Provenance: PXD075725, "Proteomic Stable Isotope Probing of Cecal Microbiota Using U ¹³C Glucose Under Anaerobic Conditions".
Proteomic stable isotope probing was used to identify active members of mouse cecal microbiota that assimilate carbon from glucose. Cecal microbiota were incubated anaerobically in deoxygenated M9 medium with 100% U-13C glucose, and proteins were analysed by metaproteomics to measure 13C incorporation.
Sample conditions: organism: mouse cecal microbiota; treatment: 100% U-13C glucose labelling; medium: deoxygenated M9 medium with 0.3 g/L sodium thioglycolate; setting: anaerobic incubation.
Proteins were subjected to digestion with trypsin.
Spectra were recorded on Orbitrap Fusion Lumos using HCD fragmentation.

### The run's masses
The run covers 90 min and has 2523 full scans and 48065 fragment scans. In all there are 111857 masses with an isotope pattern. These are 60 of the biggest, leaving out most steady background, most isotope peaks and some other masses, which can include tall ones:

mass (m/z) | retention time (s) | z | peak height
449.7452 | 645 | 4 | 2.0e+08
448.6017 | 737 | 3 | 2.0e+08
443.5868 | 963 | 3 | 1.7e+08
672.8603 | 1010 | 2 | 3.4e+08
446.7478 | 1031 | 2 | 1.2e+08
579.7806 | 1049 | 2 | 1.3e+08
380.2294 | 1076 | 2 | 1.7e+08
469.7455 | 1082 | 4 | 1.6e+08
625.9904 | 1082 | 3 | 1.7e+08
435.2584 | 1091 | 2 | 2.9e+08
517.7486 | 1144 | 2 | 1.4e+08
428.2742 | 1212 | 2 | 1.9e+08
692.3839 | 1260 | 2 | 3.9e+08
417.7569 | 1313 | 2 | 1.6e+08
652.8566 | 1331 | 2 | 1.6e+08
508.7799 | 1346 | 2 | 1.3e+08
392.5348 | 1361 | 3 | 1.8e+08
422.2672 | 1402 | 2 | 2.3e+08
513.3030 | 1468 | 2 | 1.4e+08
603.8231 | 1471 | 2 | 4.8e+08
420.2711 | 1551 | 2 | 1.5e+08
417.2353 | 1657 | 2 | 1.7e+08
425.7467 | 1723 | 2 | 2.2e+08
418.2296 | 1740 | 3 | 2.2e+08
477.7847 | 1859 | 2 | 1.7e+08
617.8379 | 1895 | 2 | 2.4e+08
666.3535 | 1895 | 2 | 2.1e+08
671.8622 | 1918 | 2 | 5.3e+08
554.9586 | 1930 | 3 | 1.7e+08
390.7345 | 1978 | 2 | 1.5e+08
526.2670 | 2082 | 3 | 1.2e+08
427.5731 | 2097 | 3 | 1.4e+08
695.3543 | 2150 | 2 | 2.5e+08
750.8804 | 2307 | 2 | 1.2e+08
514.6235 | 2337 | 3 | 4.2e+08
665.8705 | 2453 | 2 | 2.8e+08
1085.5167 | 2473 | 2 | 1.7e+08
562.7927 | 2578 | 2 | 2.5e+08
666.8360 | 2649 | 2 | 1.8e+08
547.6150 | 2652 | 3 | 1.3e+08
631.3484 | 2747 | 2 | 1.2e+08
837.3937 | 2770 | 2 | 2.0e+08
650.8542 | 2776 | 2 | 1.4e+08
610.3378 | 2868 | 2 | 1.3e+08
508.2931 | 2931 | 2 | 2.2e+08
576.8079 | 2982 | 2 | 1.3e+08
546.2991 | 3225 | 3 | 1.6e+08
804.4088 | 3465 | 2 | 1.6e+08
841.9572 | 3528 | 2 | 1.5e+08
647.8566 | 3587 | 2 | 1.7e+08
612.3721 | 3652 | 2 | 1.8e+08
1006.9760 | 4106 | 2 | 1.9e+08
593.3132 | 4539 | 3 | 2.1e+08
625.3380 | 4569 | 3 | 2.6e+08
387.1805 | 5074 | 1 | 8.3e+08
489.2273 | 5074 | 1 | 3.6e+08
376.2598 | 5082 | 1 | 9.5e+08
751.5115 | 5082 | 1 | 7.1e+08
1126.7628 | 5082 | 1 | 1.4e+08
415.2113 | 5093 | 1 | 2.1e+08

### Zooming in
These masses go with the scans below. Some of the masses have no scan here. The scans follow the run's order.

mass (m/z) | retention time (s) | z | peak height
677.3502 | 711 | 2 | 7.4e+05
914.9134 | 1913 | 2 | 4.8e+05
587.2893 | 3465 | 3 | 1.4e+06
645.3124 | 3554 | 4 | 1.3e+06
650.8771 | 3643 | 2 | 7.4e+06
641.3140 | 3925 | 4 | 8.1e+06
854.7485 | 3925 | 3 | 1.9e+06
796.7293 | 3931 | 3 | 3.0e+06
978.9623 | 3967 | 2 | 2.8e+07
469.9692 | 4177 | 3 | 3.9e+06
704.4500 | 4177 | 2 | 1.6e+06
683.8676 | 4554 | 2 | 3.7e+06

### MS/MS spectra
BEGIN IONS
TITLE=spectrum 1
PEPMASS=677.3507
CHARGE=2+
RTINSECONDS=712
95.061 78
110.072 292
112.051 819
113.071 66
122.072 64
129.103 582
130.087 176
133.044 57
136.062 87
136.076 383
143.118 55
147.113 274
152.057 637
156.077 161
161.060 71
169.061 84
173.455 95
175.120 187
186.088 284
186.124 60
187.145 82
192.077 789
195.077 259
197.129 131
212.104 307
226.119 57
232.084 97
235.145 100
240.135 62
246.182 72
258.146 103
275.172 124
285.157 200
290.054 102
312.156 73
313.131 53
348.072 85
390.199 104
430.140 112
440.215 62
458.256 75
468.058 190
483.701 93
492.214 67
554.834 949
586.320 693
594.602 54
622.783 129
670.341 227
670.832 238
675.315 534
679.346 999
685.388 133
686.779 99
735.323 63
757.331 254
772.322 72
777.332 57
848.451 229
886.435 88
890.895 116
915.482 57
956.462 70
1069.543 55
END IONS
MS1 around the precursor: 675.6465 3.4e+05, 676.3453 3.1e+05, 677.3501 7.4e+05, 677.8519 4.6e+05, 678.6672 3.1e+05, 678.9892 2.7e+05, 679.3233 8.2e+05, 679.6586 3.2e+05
Best candidate: GQVLAKPGSVTC(+57.02)H
Reliability: tentative
Next best: nothing close
Identified fragments: {"110.072": "H immonium", "186.088": "b2", "757.331": "y7", "285.157": "b3", "156.077": "y1", "169.061": "b2-NH3", "956.462": "y9", "133.044": "C(cam) immonium", "1069.543": "y10"}

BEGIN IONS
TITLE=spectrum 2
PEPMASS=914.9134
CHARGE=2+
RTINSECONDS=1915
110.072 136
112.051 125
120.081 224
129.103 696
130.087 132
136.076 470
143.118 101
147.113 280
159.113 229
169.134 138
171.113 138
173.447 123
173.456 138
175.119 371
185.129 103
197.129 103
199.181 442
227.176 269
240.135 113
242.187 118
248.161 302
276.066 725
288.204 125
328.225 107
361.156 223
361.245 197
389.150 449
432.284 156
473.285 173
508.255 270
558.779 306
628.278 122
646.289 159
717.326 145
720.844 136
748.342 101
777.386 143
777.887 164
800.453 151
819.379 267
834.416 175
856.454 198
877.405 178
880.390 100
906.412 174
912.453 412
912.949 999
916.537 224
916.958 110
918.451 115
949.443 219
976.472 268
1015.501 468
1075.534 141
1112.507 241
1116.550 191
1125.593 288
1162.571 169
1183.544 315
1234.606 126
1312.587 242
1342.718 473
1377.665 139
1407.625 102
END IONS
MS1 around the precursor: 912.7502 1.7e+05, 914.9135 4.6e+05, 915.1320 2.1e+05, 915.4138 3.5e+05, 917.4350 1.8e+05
Best candidate: C(+57.02)DIKEAYDNGC(+57.02)AALTK
Reliability: confident
Next best: nothing close
Identified fragments: {"276.066": "b2", "129.103": "y1-H2O", "136.076": "Y immonium", "389.150": "b3", "1183.544": "y11", "248.161": "y2", "147.113": "y1", "1312.587": "y12", "1112.507": "y10", "361.156": "a3", "949.443": "y9", "361.245": "y3", "834.416": "y8", "906.412": "precursor-NH3^2", "777.887": "y14^2 iso1", "646.289": "b5", "432.284": "y4", "717.326": "b6", "777.386": "y14^2", "720.844": "y13^2", "130.087": "y1-NH3", "628.278": "b5-H2O", "880.390": "b7"}

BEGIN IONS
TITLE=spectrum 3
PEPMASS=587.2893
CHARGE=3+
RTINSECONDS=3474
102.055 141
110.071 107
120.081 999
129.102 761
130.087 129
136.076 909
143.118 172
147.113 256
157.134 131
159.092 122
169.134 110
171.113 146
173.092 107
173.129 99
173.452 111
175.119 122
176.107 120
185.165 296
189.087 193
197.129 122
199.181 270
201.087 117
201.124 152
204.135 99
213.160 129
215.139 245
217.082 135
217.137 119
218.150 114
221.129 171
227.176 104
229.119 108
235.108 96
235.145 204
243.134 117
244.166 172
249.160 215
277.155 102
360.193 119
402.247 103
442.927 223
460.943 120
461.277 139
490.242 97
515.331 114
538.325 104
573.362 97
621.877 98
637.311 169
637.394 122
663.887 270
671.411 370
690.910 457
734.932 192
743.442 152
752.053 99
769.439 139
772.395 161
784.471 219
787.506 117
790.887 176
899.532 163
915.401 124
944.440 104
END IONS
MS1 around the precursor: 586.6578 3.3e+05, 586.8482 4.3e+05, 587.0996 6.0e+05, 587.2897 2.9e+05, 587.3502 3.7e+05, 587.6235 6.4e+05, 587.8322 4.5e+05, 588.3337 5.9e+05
Best candidate: unassigned

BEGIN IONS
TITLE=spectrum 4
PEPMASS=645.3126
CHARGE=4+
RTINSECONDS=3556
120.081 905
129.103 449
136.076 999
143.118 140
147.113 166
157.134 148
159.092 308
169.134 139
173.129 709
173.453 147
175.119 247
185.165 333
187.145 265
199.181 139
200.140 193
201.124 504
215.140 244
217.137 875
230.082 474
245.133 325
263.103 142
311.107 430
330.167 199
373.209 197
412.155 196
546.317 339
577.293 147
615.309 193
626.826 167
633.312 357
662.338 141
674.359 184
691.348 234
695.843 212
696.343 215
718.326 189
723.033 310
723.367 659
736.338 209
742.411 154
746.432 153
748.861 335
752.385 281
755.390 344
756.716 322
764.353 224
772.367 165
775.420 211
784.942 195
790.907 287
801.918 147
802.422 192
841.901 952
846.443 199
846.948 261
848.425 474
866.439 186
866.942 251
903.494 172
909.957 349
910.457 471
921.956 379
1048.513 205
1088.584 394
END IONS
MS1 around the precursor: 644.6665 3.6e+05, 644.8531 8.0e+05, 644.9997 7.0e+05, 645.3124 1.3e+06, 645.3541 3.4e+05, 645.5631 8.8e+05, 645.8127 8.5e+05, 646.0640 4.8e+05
Best candidate: YM(+15.99)TPGGIFDAYDEKEVTVWGRK
Reliability: fairly confident
Next best: nothing close
Identified fragments: {"136.076": "Y immonium", "120.081": "F immonium", "723.367": "y19^3 iso1", "848.425": "y14^2", "129.103": "y1-H2O", "311.107": "b2", "921.956": "y15^2", "755.390": "y12^2", "546.317": "y4", "756.716": "y20^3", "723.033": "y19^3", "159.092": "W immonium", "790.907": "y13^2", "736.338": "b7", "330.167": "EVT internal", "412.155": "b3", "718.326": "b7-H2O", "147.113": "y1", "746.432": "y6"}

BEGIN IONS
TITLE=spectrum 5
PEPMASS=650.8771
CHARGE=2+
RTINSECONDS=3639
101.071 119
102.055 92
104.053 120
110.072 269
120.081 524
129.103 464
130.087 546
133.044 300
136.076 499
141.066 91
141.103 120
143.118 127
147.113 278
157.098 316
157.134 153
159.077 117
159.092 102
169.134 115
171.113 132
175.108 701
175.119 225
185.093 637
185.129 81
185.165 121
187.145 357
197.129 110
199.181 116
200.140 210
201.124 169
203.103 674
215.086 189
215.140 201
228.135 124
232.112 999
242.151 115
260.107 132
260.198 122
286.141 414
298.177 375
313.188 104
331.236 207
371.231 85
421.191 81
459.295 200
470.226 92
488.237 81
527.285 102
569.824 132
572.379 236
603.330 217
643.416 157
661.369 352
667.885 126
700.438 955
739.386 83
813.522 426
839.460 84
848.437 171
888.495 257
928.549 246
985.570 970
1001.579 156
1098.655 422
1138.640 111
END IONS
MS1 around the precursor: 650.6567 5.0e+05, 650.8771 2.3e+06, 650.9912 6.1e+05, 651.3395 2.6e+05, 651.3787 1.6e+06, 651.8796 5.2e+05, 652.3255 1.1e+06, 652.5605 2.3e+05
Best candidate: TTLGDLGALQALK
Reliability: confident
Next best: nothing close
Identified fragments: {"985.570": "y10", "700.438": "y7", "175.108": "a2", "203.103": "b2", "185.093": "b2-H2O", "130.087": "y1-NH3", "129.103": "y1-H2O", "813.522": "y8", "1098.655": "y11", "286.141": "LGD internal", "298.177": "b3-H2O", "187.145": "TL-CO internal", "147.113": "y1", "928.549": "y9", "572.379": "y5", "331.236": "y3", "215.140": "TL internal", "459.295": "y4", "643.416": "y6", "157.134": "AL-CO internal", "171.113": "LG internal", "143.118": "LG-CO internal", "260.198": "y2", "101.071": "Q immonium", "242.151": "LQ internal", "197.129": "TL-H2O internal", "313.188": "ALQ internal", "470.226": "b5-H2O", "185.129": "AL internal", "488.237": "b5"}

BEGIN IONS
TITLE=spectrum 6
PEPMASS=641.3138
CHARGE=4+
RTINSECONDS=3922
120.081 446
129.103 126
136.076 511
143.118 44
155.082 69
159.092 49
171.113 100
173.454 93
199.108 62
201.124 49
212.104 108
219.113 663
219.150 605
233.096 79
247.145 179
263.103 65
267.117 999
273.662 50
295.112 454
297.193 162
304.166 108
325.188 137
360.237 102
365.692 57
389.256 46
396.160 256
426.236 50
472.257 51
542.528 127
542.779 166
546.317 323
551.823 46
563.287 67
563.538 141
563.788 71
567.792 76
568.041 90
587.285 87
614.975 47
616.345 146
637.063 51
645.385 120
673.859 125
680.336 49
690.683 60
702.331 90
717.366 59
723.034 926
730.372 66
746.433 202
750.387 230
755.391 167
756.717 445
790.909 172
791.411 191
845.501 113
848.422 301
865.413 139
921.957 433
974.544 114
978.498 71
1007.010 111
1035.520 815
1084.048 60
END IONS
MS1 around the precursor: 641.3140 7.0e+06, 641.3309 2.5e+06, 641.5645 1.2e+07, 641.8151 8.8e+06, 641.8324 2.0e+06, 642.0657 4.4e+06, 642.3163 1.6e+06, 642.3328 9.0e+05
Against scan 4, this peptide measures about 16.00 Da lighter. The peaks in common include scan 4's y4, y6, y12^2, y13^2, y14^2, y15^2, y19^3 and y20^3. Moved by the same mass: scan 4's b2 to 295.112, b3 to 396.160.
Best candidate: YMTPGGIFDAYDEKEVTVWGRK
Reliability: confident
Next best: nothing close
Identified fragments: {"267.117": "a2", "723.034": "y19^3", "1035.520": "y18^2", "136.076": "Y immonium", "295.112": "b2", "120.081": "F immonium", "756.717": "y20^3", "921.957": "y15^2", "546.317": "y4", "848.422": "y14^2", "396.160": "b3", "746.433": "y6", "791.411": "y13^2 iso1", "790.909": "y13^2", "755.391": "y12^2", "542.779": "y19^4 iso1", "616.345": "y10^2", "325.188": "PGGI internal", "542.528": "y19^4", "129.103": "y1-H2O", "673.859": "y11^2", "645.385": "y5", "974.544": "y8", "845.501": "y7", "1007.010": "y17^2", "212.104": "PGG internal", "360.237": "y3", "171.113": "GI internal", "568.041": "y20^4 iso1", "702.331": "b7-H2O", "587.285": "PGGIFD internal", "233.096": "MT internal", "567.792": "y20^4", "978.498": "y16^2", "155.082": "PG internal", "263.103": "FD internal", "199.108": "TP internal", "1084.048": "y19^2", "690.683": "y18^3", "472.257": "PGGIF internal", "637.063": "precursor-NH3^4", "273.662": "y4^2", "159.092": "W immonium", "201.124": "VT internal", "614.975": "y15^3", "551.823": "y9^2", "143.118": "GI-CO internal"}

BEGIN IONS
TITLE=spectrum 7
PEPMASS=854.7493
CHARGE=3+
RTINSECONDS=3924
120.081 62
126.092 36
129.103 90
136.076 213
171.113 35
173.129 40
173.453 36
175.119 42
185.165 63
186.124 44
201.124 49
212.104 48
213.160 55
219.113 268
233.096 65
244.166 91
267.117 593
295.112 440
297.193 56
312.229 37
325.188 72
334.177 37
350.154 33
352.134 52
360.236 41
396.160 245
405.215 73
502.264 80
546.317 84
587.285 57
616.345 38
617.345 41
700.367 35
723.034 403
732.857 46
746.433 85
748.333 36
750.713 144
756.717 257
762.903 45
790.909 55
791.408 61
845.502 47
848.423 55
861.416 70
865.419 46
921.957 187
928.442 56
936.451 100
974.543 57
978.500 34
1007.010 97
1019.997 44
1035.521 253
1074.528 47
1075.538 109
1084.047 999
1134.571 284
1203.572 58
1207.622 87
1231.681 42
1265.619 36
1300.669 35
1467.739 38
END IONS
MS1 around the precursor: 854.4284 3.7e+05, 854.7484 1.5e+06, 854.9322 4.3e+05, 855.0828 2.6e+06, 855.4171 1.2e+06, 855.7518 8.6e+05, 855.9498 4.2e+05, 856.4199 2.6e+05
Same neutral mass as scan 6, at another charge and at about the same time. Recurring here: that scan's y14^2, y15^2, y16^2, y17^2, y18^2, y19^2, y19^3 and y20^3.
Best candidate: YMTPGGIFDAYDEKEVTVWGRK
Reliability: confident
Next best: nothing close
Identified fragments: {"1084.047": "y19^2", "267.117": "a2", "295.112": "b2", "723.034": "y19^3", "1134.571": "y20^2", "756.717": "y20^3", "1035.521": "y18^2", "396.160": "b3", "136.076": "Y immonium", "921.957": "y15^2", "1075.538": "y19-NH3^2", "1007.010": "y17^2", "129.103": "y1-H2O", "746.433": "y6", "546.317": "y4", "325.188": "PGGI internal", "233.096": "MT internal", "120.081": "F immonium", "791.408": "y13^2 iso1", "587.285": "PGGIFD internal", "974.543": "y8", "790.909": "y13^2", "848.423": "y14^2", "201.124": "VT internal", "212.104": "PGG internal", "845.502": "y7", "1231.681": "y10", "360.236": "y3", "173.129": "VT-CO internal", "616.345": "y10^2", "171.113": "GI internal", "978.500": "y16^2"}

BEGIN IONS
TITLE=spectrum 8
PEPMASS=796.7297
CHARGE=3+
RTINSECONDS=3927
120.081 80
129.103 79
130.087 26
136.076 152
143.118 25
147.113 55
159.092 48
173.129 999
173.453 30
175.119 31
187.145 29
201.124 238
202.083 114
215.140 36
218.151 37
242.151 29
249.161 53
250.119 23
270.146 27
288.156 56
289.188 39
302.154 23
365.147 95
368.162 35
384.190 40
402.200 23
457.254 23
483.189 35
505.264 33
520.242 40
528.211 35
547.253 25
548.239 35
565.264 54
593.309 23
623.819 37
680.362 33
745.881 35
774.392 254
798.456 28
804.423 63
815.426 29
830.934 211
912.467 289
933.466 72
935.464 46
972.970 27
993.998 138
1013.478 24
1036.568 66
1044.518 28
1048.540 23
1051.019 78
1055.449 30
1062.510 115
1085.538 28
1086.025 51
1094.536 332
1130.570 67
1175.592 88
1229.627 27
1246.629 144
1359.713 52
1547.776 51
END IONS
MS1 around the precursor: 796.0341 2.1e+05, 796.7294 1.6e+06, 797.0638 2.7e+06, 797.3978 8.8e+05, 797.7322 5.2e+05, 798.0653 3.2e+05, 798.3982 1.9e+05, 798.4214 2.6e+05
Best candidate: SISNYYLGMIALEEGNKSEAAK
Reliability: confident
Next best: nothing close
Identified fragments: {"173.129": "a2", "1094.536": "y20^2", "912.467": "y17^2", "774.392": "y15^2", "201.124": "b2", "830.934": "y16^2", "136.076": "Y immonium", "1246.629": "y12", "993.998": "y18^2", "1062.510": "y10", "202.083": "SN internal", "365.147": "SNY internal", "1175.592": "y11", "129.103": "y1-H2O", "1051.019": "y19^2", "933.466": "y9", "804.423": "y8", "288.156": "b3", "147.113": "y1", "565.264": "b5", "1359.713": "y13", "1547.776": "y15", "1086.025": "b20^2", "384.190": "b4-H2O", "289.188": "y3", "218.151": "y2", "623.819": "y12^2", "548.239": "b5-NH3", "745.881": "y14^2", "528.211": "SNYY internal", "680.362": "y13^2", "505.264": "y5", "1085.538": "y20-H2O^2", "270.146": "b3-H2O", "130.087": "y1-NH3", "547.253": "b5-H2O", "402.200": "b4", "302.154": "LGM internal"}

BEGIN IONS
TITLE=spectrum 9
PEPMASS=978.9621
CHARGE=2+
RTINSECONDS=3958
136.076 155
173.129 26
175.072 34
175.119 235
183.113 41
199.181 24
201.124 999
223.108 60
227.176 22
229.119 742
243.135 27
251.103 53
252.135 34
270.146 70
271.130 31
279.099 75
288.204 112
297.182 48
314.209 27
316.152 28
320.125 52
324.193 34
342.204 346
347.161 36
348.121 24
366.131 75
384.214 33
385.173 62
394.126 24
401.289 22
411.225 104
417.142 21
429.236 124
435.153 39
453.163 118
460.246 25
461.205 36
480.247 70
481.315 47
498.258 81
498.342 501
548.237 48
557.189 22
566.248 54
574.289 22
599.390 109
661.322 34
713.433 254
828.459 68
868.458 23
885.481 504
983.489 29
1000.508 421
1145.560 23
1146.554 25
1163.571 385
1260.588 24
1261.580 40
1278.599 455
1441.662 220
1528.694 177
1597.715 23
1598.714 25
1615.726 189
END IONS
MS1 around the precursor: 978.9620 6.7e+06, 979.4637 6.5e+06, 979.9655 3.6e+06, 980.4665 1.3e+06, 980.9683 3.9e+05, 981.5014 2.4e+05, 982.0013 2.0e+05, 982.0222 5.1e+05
Best candidate: DLLSSYDYDGDNTPIIR
Reliability: leaning
Next best: nothing close
Identified fragments: {"201.124": "a2", "229.119": "b2", "885.481": "y8", "498.342": "y4", "1278.599": "y11", "1000.508": "y9", "1163.571": "y10", "342.204": "b3", "713.433": "y6", "175.119": "y1", "1441.662": "y12", "1615.726": "y14", "1528.694": "y13", "136.076": "Y immonium", "429.236": "b4", "453.163": "SSYD internal", "288.204": "y2", "599.390": "y5", "411.225": "b4-H2O", "498.258": "b5-H2O", "279.099": "YD internal", "366.131": "SYD internal", "828.459": "y7", "223.108": "SY-CO internal", "251.103": "SY internal", "481.315": "y4-NH3", "1261.580": "y11-NH3", "324.193": "b3-H2O", "175.072": "SS internal", "661.322": "b6-H2O", "983.489": "y9-NH3", "314.209": "a3", "1598.714": "y14-NH3", "1146.554": "y10-NH3", "1260.588": "y11-H2O", "394.126": "DYD internal", "348.121": "SYD-H2O internal", "199.181": "LL-CO internal", "1597.715": "y14-H2O", "868.458": "y8-NH3", "1145.560": "y10-H2O", "401.289": "y3", "557.189": "YDYD internal", "227.176": "LL internal"}

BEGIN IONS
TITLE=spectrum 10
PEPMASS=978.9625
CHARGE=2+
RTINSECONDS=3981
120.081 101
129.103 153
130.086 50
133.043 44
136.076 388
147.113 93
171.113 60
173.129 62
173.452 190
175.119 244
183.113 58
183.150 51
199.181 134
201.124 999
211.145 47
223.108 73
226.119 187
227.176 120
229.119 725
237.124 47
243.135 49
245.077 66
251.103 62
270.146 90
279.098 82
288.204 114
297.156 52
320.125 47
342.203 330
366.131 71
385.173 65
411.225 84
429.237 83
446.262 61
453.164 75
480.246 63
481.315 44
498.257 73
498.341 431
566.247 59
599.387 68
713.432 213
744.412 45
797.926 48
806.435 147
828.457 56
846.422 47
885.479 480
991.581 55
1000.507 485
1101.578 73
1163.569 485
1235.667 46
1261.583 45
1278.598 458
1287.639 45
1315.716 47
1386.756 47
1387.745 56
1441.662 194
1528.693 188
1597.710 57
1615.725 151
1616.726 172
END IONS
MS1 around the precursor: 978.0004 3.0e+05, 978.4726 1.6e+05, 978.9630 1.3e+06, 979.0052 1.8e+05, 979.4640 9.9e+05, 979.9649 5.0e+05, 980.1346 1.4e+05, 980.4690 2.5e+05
Best candidate: DLLSSYDYDGDNTPIIR
Reliability: leaning
Next best: nothing close
Identified fragments: {"201.124": "a2", "229.119": "b2", "1000.507": "y9", "1163.569": "y10", "885.479": "y8", "1278.598": "y11", "498.341": "y4", "136.076": "Y immonium", "342.203": "b3", "175.119": "y1", "713.432": "y6", "1441.662": "y12", "1528.693": "y13", "1616.726": "y14 iso1", "1615.725": "y14", "199.181": "LL-CO internal", "227.176": "LL internal", "288.204": "y2", "411.225": "b4-H2O", "429.237": "b4", "279.098": "YD internal", "453.164": "SSYD internal", "498.257": "b5-H2O", "223.108": "SY-CO internal", "366.131": "SYD internal", "599.387": "y5", "251.103": "SY internal", "1597.710": "y14-H2O", "828.457": "y7", "183.150": "PI-CO internal", "211.145": "PI internal", "481.315": "y4-NH3"}

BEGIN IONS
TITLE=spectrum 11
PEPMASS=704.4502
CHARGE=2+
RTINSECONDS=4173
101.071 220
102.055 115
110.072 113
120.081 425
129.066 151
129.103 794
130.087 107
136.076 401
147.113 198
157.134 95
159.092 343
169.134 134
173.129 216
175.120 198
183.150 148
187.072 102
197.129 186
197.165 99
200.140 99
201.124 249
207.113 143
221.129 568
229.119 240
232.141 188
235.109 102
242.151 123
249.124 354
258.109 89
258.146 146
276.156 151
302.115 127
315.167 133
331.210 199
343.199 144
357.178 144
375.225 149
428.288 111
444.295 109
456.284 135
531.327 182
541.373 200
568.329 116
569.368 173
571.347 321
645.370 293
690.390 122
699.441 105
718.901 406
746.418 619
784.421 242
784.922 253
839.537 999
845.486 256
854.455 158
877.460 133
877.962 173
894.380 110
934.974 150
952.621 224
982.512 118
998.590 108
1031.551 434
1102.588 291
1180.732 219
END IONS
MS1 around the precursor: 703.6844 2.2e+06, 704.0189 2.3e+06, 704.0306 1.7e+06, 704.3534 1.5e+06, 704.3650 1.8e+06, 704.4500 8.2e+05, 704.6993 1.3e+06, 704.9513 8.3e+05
Best candidate: KVDIIPLEVIIR
Reliability: fairly confident
Next best: nothing close
Identified fragments: {"839.537": "y7", "952.621": "y8", "1180.732": "y10", "541.373": "a5", "175.120": "y1", "569.368": "b5", "343.199": "b3", "456.284": "b4", "102.055": "E immonium", "428.288": "a4"}
Probably co-isolated: TFVSNGC(+57.02)QIAGEVTNSIVGR [z=3] - y2 232.141, b2 249.124, y3 331.210, y4 444.295, y5 531.327, y6 645.370, y7 746.418, y8 845.486, b8 894.380, y10 1031.551, y11 1102.588

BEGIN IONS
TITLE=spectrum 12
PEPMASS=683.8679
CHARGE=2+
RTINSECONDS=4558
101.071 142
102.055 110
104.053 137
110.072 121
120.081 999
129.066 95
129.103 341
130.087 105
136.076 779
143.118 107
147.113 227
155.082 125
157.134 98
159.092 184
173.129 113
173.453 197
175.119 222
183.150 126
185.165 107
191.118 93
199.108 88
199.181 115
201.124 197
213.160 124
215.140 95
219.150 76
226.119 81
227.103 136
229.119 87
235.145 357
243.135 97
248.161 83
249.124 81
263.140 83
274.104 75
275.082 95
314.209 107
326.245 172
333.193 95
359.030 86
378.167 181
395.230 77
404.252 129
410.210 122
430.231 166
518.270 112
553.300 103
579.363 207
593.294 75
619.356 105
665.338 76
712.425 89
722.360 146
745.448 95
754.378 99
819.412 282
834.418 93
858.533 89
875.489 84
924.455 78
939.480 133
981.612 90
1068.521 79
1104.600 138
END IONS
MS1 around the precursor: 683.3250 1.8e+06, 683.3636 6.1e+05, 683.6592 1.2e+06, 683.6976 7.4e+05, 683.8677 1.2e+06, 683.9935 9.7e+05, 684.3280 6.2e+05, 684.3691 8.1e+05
Best candidate: VYDMLELVGLSK
Reliability: confident
Next best: nothing close
Identified fragments: {"136.076": "Y immonium", "235.145": "a2", "129.103": "y1-H2O", "147.113": "y1", "378.167": "b3", "1104.600": "y10", "104.053": "M immonium", "404.252": "y4", "102.055": "E immonium", "130.087": "y1-NH3", "745.448": "y7", "858.533": "y8", "263.140": "b2"}

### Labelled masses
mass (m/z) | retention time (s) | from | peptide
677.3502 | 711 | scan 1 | GQVLAKPGSVTC(+57.02)H (only a guess)
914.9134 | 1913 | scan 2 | C(+57.02)DIKEAYDNGC(+57.02)AALTK
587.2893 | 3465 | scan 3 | not assigned
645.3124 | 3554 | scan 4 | YM(+15.99)TPGGIFDAYDEKEVTVWGRK
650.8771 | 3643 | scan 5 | TTLGDLGALQALK
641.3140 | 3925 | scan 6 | YMTPGGIFDAYDEKEVTVWGRK
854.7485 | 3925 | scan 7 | YMTPGGIFDAYDEKEVTVWGRK
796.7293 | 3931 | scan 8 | SISNYYLGMIALEEGNKSEAAK
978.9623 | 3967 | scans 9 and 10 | DLLSSYDYDGDNTPIIR (uncertain)
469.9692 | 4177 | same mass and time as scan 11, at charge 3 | KVDIIPLEVIIR
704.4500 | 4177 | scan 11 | KVDIIPLEVIIR
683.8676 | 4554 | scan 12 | VYDMLELVGLSK